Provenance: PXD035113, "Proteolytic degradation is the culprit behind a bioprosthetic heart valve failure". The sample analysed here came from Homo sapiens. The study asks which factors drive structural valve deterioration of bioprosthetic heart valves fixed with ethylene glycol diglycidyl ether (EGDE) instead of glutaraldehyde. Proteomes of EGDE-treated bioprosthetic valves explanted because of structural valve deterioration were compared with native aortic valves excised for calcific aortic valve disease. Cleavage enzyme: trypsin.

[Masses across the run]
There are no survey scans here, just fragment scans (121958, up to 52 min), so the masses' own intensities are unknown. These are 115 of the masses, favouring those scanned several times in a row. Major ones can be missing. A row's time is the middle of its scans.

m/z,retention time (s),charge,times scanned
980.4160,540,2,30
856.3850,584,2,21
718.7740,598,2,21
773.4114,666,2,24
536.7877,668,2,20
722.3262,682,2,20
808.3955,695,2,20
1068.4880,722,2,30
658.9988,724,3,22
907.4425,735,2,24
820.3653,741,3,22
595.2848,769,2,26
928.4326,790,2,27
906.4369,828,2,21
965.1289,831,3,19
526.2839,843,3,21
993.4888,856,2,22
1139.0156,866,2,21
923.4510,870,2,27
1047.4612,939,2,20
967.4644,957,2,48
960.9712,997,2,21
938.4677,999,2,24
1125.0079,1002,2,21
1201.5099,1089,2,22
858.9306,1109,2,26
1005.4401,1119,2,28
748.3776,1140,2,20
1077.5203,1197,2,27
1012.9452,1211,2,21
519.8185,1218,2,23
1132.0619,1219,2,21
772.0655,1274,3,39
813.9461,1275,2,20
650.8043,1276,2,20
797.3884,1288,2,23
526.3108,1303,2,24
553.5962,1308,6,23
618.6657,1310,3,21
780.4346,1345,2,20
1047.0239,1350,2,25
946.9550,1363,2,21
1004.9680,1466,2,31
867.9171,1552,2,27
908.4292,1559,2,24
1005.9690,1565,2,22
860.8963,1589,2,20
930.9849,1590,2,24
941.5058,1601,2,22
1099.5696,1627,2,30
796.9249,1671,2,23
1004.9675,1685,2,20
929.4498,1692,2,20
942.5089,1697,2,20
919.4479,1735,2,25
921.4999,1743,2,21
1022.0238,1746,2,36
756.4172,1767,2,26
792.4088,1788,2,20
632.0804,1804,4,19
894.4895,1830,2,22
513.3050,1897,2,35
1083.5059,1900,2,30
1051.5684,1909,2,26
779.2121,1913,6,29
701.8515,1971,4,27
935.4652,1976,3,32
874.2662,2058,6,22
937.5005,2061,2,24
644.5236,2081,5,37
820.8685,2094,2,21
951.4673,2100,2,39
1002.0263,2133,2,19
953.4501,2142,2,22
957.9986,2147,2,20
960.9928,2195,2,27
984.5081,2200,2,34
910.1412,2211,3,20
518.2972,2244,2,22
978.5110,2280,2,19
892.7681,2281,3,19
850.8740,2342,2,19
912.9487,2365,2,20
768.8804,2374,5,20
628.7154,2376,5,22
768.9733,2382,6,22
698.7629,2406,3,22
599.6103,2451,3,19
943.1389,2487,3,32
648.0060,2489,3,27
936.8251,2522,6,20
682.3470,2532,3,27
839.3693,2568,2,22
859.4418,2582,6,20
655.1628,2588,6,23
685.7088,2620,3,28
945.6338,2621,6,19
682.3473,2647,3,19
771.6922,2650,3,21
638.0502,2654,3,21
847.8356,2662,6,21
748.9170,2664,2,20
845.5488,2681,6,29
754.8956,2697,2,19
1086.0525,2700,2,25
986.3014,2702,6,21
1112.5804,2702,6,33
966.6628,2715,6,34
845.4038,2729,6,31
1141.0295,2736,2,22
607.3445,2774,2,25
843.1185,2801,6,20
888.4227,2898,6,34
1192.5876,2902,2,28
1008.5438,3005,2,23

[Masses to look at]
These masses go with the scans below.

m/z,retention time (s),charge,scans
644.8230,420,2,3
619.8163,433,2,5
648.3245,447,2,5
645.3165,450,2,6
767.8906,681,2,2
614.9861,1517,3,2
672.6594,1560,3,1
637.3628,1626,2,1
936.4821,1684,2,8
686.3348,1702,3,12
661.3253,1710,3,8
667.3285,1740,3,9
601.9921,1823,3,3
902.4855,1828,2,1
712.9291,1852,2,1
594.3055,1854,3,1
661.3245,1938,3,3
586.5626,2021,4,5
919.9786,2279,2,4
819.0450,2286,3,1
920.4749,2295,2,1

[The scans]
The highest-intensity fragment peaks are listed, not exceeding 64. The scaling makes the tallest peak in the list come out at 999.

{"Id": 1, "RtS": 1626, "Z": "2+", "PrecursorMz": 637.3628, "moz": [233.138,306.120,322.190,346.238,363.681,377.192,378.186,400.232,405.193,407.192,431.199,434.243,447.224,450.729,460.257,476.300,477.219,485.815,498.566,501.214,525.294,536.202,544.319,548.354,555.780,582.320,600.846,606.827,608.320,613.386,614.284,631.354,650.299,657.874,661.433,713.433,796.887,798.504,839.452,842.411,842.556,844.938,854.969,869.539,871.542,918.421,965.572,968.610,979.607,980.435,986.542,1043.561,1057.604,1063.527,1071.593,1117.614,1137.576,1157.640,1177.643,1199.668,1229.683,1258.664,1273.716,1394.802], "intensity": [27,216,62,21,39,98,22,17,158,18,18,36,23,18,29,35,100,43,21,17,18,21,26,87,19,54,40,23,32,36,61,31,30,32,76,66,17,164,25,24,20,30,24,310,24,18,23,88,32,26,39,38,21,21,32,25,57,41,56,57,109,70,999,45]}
Fragment matches: prec (1273.716), y4 (548.354), y5 (661.433), b8 (986.542), y7^2 (460.257), b7 (839.452)
Call: TRPEEIIFLR
ID confidence: 0.45

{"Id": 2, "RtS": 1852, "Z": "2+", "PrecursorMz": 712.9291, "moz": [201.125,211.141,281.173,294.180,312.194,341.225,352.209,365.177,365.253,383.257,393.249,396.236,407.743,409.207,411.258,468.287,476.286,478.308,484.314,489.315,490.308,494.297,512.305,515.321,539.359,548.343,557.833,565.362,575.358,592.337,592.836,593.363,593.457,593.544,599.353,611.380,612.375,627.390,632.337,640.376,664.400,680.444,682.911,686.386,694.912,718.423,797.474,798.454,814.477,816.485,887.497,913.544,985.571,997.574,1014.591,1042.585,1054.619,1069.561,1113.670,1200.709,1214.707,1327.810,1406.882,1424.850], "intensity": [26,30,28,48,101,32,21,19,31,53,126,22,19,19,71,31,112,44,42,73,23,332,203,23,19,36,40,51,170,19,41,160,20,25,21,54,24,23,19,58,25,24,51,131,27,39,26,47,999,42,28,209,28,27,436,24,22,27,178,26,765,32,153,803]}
Fragment matches: y7 (814.477), prec (1424.850), y11 (1214.707), y9 (1014.591), b5-H2O (494.297), y8 (913.544), b5 (512.305), y10 (1113.670), b6-H2O (593.363), b4-H2O (393.249), b3 (312.194), y4 (489.315), b4 (411.258), b6 (611.380), b3-H2O (294.180), a5 (484.314), y12 (1327.810), b2 (211.141), y9-NH3 (997.574), internal-TV (201.125), y12^2 (664.400), y11-NH3^2 (599.353), y7^2 (407.743)
Call: PITVTVPVEVSRK
ID confidence: 0.99

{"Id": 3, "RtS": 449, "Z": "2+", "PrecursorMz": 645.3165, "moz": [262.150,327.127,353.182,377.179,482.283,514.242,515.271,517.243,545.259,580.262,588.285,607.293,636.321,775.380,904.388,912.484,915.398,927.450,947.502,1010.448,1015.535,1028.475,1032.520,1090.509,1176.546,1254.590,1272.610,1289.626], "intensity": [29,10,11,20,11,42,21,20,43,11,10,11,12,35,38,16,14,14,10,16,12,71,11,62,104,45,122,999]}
Fragment matches: prec (1289.626), y10 (1176.546), b9 (1028.475), y9^2 (545.259), y4 (514.242), y7 (904.388), y2 (262.150), y3 (377.179), prec-H2O^2 (636.321), y10-NH3^2 (580.262)
Call: LSGKEFNHN[Deamidated]SR
ID confidence: 0.99

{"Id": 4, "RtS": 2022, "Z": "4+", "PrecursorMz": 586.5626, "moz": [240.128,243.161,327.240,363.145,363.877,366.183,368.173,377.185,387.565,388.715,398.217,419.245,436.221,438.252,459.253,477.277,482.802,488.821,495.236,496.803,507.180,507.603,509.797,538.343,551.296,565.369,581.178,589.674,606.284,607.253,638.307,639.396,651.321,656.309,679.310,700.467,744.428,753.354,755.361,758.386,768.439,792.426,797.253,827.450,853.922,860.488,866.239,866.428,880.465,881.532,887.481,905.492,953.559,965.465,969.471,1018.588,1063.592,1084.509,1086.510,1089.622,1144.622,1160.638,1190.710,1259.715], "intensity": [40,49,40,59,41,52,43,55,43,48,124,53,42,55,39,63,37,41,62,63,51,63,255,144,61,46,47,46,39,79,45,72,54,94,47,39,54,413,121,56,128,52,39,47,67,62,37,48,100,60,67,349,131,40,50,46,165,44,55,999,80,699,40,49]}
Fragment matches: b10 (1089.622), b11 (1160.638), y6 (753.354), b8 (905.492), b9^2 (509.797), y3 (398.217), y5 (656.309), b8-H2O (887.481), b4 (495.236), y6^2 (377.185), b7 (792.426), b12 (1259.715), y7 (866.428), b9 (1018.588), y9 (1084.509), y6-H2O^2 (368.173), b10^3 (363.877)
Call: NHRSPVTLLAAVMSLPEEHNK
ID confidence: 0.99

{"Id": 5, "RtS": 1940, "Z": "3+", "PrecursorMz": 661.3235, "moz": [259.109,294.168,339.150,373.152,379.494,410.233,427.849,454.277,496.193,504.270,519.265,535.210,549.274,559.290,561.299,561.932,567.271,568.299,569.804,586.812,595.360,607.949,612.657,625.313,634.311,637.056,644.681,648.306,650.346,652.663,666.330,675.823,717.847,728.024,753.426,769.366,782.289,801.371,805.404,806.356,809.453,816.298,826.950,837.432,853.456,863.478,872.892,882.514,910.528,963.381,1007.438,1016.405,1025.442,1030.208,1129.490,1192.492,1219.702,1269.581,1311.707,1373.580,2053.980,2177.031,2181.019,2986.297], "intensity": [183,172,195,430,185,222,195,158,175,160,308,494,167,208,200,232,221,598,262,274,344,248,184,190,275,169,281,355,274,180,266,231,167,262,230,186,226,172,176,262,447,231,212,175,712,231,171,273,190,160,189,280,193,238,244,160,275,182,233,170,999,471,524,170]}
Fragment matches: -
Call: no confident match

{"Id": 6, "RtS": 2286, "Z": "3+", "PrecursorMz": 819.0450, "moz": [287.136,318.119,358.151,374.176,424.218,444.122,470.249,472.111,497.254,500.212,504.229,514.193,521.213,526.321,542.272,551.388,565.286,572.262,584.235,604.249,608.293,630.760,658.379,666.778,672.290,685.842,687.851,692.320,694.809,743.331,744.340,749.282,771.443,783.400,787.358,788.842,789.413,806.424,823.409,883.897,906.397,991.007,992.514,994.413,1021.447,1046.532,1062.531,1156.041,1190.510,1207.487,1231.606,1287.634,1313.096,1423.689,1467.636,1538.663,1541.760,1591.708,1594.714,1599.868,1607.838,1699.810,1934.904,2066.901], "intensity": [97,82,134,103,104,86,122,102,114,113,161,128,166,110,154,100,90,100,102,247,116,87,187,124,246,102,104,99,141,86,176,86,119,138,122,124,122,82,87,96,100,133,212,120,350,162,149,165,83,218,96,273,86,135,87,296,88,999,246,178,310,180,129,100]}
Fragment matches: y13 (1538.663), y10^2 (604.249), y6 (672.290), y10 (1207.487), b3 (521.213), b8 (1046.532), b2 (358.151), y17 (1934.904), y8 (906.397), b9-H2O^2 (565.286), y7 (743.331)
Call: [Carbamidomethyl]-HYYIGIIETTWDYASDHGEK
ID confidence: 0.20
Close rivals: H[Carbamidomethyl]YYIGIIETTWDYASDHGEK (confidence 0.20)

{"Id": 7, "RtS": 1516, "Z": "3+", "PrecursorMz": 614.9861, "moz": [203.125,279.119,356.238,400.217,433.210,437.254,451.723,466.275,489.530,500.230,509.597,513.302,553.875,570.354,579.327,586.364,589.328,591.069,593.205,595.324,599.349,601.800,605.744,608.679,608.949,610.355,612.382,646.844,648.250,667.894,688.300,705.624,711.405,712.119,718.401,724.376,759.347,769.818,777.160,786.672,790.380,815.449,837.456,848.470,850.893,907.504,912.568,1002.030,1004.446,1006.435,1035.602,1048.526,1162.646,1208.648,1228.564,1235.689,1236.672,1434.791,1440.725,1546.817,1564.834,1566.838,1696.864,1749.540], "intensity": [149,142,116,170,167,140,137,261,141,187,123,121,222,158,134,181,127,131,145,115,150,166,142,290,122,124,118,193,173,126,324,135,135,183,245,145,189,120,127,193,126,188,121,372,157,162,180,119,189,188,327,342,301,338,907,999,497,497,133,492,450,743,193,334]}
Fragment matches: y10 (1235.689), y13-H2O (1546.817), y13 (1564.834), y8 (1035.602), y3 (466.275), y12^2 (718.401), b14 (1696.864), y7 (907.504), b2 (279.119), y4 (595.324)
Call: FMETVAEKALQEYRK
ID confidence: 0.99

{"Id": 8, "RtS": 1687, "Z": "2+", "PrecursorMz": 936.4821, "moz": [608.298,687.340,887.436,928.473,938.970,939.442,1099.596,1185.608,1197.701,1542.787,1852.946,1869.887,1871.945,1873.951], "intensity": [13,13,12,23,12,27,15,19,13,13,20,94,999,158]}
Fragment matches: prec (1871.945), b11 (1185.608), y5 (687.340), b6 (608.298)
Call: KYAASSYLSLTPEQWK
ID confidence: 0.60

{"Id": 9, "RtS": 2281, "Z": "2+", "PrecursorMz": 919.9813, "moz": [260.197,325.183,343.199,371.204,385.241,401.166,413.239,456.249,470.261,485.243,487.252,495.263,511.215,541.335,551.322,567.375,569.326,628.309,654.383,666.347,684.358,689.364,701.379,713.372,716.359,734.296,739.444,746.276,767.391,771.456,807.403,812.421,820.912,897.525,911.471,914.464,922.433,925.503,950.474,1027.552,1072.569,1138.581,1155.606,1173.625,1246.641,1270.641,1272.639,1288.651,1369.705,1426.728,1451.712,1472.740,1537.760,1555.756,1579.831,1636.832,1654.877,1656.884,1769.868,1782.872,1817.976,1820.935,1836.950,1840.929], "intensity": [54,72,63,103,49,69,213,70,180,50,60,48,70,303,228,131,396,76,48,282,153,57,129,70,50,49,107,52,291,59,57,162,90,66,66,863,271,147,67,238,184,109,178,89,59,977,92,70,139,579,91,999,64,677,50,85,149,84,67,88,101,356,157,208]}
Fragment matches: y10 (1270.641), y7 (914.464), y13 (1555.756), y12 (1426.728), b6 (569.326), a6 (541.335), y6 (767.391), y5 (666.347), y8 (1027.552), y4 (551.322), b4 (413.239), b10 (1072.569), b5 (470.261), y9 (1155.606), b8 (812.421), b7 (684.358), b9 (925.503), y11 (1369.705), y9-NH3 (1138.581), b13 (1451.712), b11 (1173.625), y14-H2O (1636.832), b12 (1288.651), internal-VDQL (456.249), internal-EGVD (401.166), prec-NH3^2 (911.471), y13-H2O (1537.760), y2 (260.197)
Call: ALVEGVDQLFTDYQIK
ID confidence: 0.99

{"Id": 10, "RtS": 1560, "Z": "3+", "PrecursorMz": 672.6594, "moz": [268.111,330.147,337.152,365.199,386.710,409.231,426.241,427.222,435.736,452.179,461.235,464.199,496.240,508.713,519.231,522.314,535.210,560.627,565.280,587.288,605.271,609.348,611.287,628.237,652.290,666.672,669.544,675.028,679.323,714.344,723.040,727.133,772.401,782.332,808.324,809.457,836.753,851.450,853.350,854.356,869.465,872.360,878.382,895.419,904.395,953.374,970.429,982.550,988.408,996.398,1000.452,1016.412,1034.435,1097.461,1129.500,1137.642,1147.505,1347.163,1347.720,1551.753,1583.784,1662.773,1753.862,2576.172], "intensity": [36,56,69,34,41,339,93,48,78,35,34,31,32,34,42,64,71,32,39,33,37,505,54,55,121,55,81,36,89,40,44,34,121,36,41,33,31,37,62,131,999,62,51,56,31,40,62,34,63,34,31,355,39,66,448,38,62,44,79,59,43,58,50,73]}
Fragment matches: -
Call: no reliable match

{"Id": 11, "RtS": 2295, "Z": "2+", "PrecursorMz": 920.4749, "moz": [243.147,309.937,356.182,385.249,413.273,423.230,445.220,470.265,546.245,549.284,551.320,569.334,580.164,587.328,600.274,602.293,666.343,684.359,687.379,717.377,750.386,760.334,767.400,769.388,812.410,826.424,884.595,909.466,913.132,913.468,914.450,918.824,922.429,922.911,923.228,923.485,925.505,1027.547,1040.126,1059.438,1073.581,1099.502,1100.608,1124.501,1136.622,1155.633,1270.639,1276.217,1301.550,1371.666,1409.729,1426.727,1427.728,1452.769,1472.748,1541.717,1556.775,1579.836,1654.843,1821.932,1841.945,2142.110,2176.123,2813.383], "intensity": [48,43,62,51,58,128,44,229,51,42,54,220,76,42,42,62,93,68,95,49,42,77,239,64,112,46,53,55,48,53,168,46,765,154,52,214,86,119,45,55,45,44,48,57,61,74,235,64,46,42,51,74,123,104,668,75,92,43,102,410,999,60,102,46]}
Fragment matches: y6 (767.400), y10 (1270.639), b5 (470.265), b6 (569.334), y7 (914.450), y12 M+1 (1427.728), y8 (1027.547), b8 (812.410), y14 (1654.843), y5 (666.343), b9 (925.505), y12 (1426.727), b7 (684.359), y13-H2O^2 (769.388), y4 (551.320)
Call: ALVEGVDQLFTDYQIK isolated at M+1
ID confidence: 0.90

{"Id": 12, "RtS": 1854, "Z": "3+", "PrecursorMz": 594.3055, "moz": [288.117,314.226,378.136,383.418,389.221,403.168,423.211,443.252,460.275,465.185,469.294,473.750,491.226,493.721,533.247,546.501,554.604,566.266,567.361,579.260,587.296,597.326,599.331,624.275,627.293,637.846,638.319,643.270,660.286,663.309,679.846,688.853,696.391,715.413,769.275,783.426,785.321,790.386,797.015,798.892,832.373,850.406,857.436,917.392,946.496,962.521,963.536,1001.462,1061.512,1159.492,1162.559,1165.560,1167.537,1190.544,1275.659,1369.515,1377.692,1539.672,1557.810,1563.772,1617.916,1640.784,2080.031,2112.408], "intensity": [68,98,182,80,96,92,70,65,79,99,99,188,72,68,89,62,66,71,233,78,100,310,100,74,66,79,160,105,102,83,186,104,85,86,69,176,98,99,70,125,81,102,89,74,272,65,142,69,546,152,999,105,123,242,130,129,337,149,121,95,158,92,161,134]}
Fragment matches: -
Call: unidentified

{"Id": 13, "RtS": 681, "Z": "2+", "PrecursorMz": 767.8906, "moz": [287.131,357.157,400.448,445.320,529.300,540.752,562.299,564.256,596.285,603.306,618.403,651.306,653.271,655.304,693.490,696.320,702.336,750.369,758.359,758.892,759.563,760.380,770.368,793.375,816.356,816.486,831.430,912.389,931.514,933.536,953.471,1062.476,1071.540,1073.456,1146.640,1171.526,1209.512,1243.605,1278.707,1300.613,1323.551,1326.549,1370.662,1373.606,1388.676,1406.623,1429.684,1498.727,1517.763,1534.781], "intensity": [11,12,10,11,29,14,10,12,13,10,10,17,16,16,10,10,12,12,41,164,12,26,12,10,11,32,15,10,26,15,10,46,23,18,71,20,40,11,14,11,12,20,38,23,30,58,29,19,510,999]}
Fragment matches: prec (1534.781), prec-H2O^2 (758.892), y10 (1146.640), b12-H2O (1370.662), y7 (816.486), b12 (1388.676), y8 (931.514), b10-H2O (1171.526), b9-NH3 (1073.456), y4 (445.320), b11-NH3 (1300.613)
Call: QEMSKDLEEVKAK
ID confidence: 0.90

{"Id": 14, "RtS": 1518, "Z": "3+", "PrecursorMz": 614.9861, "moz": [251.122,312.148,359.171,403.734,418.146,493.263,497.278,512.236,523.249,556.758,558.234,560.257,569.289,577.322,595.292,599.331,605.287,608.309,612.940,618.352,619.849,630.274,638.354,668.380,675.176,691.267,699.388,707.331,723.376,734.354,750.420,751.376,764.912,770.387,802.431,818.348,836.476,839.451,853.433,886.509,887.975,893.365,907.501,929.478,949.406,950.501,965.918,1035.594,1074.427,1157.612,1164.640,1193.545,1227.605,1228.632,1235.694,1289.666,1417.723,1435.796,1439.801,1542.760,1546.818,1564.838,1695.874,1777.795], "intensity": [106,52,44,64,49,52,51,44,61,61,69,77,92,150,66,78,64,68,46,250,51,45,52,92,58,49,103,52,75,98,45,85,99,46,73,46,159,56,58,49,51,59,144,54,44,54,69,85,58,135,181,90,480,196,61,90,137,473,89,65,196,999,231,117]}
The same precursor as scan 7 and at about the same time. The peaks in common include scan 7's y7, y8, y10 and y13.
Fragment matches: y13 (1564.838), y12 (1435.796), y10^2 (618.352), y14 (1695.874), y13-H2O (1546.818), y9 (1164.640), y6 (836.476), y7 (907.501), a2 (251.122), y8 (1035.594), y5 (723.376), y10 (1235.694), y14-H2O^2 (839.451)
Call: FMETVAEKALQEYRK
ID confidence: 0.99

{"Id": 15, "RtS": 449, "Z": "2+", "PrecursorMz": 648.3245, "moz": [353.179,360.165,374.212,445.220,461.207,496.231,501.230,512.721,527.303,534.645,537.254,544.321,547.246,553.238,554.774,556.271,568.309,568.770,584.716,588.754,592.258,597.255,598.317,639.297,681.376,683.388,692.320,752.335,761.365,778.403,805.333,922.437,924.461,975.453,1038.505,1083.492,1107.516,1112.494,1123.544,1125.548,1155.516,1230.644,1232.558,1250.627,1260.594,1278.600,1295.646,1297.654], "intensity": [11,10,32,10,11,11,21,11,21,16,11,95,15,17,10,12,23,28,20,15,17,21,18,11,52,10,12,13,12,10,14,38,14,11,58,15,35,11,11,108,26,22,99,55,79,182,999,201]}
Fragment matches: prec (1295.646), y10 (1125.548), y5 (544.321), y9 (1038.505), y6 (681.376), b8 (922.437), y10-H2O (1107.516), y3 (374.212), b4 (501.230), b5-H2O (597.255), y5-NH3 (527.303), y8 (924.461), b6 (752.335), b9-H2O (975.453), y7-NH3 (778.403)
Call: [Carbamidomethyl]-LSNENHGIAQR
ID confidence: 0.85

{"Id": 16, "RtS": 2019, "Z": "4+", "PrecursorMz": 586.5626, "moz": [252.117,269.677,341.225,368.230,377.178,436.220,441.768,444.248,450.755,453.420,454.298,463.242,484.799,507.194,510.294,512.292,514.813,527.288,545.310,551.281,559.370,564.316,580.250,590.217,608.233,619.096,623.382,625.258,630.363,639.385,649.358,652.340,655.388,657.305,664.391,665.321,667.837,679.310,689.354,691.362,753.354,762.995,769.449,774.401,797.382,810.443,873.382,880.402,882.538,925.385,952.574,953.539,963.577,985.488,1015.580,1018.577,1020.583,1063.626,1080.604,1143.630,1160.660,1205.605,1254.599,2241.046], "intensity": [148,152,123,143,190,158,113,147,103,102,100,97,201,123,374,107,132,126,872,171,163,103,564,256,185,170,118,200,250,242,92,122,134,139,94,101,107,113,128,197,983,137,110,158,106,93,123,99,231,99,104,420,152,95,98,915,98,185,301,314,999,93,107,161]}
Same precursor as scan 4 and at about the same time. The peaks in common include scan 4's b9, b11, y6 and y6^2.
Fragment matches: b11 (1160.660), y6 (753.354), b9 (1018.577), b10^2 (545.310), b11-NH3 (1143.630), b12^2 (630.363), b6 (691.362), y6^2 (377.178), b7-H2O (774.401), b8-H2O^2 (444.248), y11 (1254.599)
Call: NHRSPVTLLAAVMSLPEEHNK
ID confidence: 0.90

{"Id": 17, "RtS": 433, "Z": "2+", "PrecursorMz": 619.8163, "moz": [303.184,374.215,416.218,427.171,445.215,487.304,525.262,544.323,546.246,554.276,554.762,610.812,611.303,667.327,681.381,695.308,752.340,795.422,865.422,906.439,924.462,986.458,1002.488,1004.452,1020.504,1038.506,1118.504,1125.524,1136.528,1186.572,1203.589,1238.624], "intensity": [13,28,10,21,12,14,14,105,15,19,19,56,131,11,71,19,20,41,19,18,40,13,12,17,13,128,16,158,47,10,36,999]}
Relative to scan 15, this peptide measures about 57.02 Da lighter. Recurring here: scan 15's y3, y5, y6, y8, y9 and y10. Moved by the same mass: that scan's b6 to 695.308, b8 to 865.422.
Fragment matches: prec (1238.624), y10 (1125.524), prec-NH3^2 (611.303), y9 (1038.506), y5 (544.323), y6 (681.381), prec-H2O^2 (610.812), y7 (795.422), y8 (924.462), y3 (374.215), b7 (752.340), b8 (865.422), b6 (695.308), y10-NH3^2 (554.762), y10-H2O^2 (554.276), y8-H2O (906.439), y4 (487.304), y9-H2O (1020.504)
Call: LSNENHGIAQR
ID confidence: 0.99

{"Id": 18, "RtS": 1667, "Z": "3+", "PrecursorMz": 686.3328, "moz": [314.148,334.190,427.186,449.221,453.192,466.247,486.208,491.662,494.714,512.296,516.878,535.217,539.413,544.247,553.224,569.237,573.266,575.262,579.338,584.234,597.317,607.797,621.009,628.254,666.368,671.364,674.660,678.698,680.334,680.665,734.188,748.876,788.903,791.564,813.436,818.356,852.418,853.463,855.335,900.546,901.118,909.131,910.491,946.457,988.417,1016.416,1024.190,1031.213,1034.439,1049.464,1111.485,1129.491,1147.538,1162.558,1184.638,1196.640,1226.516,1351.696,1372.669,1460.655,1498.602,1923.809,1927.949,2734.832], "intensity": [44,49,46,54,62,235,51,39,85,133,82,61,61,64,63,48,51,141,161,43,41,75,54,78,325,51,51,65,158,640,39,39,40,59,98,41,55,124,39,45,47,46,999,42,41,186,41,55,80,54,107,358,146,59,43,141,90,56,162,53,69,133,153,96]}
Fragment matches: y7 (910.491), prec-NH3^3 (680.665), b9-H2O (1129.491), y5 (666.368), y3 (466.247), b8-H2O (1016.416), y4 (579.338), prec-H2O^3 (680.334), y15 (1927.949), y8^2 (512.296), y6 (813.436), b8 (1034.439), b5-H2O (553.224), y3-NH3 (449.221), b12-H2O (1460.655)
Call: EPQDTYHYLPFSLPH[Carbamidomethyl]R
ID confidence: 0.40

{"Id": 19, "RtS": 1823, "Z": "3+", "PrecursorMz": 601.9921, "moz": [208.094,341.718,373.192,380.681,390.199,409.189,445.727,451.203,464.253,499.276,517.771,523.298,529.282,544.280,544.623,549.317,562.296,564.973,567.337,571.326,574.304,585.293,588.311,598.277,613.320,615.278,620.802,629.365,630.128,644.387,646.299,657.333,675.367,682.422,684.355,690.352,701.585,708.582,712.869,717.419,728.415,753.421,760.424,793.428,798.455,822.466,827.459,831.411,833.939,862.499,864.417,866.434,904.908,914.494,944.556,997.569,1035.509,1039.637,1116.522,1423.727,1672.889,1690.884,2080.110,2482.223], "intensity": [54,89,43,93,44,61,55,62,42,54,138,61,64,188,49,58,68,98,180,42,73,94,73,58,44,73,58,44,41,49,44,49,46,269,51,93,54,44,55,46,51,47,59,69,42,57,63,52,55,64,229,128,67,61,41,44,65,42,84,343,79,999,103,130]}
Fragment matches: y16 (1690.884), y13 (1423.727), y8 (864.417), y5-H2O (544.280), y10^2 (517.771), y6 (690.352), y7-NH3^2 (380.681), y16-H2O (1672.889), y11^2 (574.304), y5 (562.296), b8 (827.459)
Call: IPGIFELGISSQSDRGK
ID confidence: 0.99

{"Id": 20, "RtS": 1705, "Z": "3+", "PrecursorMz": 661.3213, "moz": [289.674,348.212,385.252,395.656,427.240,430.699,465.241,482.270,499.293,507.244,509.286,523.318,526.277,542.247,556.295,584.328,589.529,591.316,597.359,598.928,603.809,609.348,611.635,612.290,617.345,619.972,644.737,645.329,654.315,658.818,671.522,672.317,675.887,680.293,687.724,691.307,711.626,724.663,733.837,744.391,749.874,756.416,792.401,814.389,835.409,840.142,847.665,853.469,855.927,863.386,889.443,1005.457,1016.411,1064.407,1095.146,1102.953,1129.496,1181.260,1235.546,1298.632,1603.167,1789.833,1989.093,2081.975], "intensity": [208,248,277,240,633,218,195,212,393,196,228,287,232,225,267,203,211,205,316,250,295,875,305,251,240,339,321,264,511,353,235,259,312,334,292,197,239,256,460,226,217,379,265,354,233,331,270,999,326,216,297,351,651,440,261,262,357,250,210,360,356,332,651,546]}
Fragment matches: y7 (853.469), y5 (609.348), b8 (1016.411), y7^2 (427.240), y6 (756.416), b9 (1129.496), b15-H2O (1789.833)
Call: EPQDT[Dehydrated]YHYLPFSLPHR
ID confidence: 0.15
Close rivals: EPQD[Dehydrated]TYHYLPFSLPHR (confidence 0.10); E[Dehydrated]PQDTYHYLPFSLPHR (confidence 0.10)

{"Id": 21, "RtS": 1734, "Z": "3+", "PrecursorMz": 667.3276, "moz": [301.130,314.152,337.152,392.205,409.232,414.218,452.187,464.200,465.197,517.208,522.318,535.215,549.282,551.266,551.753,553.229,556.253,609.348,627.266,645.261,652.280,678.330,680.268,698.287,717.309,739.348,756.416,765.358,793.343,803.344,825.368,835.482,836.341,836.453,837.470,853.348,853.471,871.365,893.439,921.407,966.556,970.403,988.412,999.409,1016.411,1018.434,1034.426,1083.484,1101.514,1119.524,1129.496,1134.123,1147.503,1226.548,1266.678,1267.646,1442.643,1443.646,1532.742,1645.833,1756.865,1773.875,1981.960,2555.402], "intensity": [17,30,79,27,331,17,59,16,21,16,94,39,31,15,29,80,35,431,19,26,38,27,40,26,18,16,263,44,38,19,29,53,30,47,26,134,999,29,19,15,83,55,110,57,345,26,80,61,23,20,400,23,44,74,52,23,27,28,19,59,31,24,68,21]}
Fragment matches: y7 (853.471), y5 (609.348), b9-H2O (1129.496), b8-H2O (1016.411), y3 (409.232), y6 (756.416), b7-H2O (853.348), y4 (522.318), y8 (966.556), b5-H2O (553.229), b8 (1034.426), b3-H2O (337.152), b10-H2O (1226.548), y10 (1266.678), b9 (1147.503), y14-NH3 (1756.865), b7 (871.365), y3-NH3 (392.205), y14 (1773.875), internal-HYL (414.218), internal-YH (301.130), internal-DTYH (517.208)
Call: EPQDTYHYLPFSLPHR
ID confidence: 0.99

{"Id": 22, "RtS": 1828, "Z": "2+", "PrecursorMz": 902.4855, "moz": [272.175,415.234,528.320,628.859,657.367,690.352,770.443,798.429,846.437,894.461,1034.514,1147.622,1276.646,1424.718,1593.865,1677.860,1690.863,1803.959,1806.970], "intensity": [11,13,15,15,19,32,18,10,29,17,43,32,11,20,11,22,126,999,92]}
Fragment matches: prec (1803.959), y16 (1690.863), y10 (1034.514), y11 (1147.622), y6 (690.352), b6 (657.367), b7 (770.443), b5 (528.320), y12 (1276.646)
Call: IPGIFELGISSQSDRGK
ID confidence: 0.90

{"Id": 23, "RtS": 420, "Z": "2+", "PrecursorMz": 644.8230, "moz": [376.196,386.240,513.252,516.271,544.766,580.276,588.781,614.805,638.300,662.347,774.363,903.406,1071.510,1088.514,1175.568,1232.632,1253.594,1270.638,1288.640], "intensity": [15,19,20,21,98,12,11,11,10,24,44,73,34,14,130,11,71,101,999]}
Relative to scan 3, this peptide measures about 0.99 Da lighter. Moved by the same mass, divided by the ion's charge: scan 3's y3 to 376.196, y4 to 513.252, y7 to 903.406, y9^2 to 544.766, y10 to 1175.568.
Fragment matches: prec (1288.640), y10 (1175.568), y9^2 (544.766), y7 (903.406), y6 (774.363), y9-NH3 (1071.510), b6 (662.347), y4 (513.252), b4 (386.240), y3 (376.196), y9 (1088.514)
Call: LSGKEFNHNSR
ID confidence: 0.99

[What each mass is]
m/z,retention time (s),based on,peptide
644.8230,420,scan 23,LSGKEFNHNSR
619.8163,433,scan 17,LSNENHGIAQR
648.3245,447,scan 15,[Carbamidomethyl]-LSNENHGIAQR
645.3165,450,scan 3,LSGKEFNHN[Deamidated]SR
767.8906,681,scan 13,QEMSKDLEEVKAK
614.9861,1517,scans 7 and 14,FMETVAEKALQEYRK
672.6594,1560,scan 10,unknown
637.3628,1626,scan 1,TRPEEIIFLR (only a guess)
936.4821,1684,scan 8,KYAASSYLSLTPEQWK (uncertain)
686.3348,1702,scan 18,EPQDTYHYLPFSLPH[Carbamidomethyl]R (only a guess)
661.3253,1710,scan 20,EPQDT[Dehydrated]YHYLPFSLPHR (only a guess)
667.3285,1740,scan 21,EPQDTYHYLPFSLPHR
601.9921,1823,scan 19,IPGIFELGISSQSDRGK
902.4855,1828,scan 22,IPGIFELGISSQSDRGK
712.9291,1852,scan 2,PITVTVPVEVSRK
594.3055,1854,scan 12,unknown
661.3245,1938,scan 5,unknown
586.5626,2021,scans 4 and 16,NHRSPVTLLAAVMSLPEEHNK
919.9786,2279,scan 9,ALVEGVDQLFTDYQIK
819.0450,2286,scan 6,[Carbamidomethyl]-HYYIGIIETTWDYASDHGEK (only a guess)
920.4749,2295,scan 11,ALVEGVDQLFTDYQIK isolated at M+1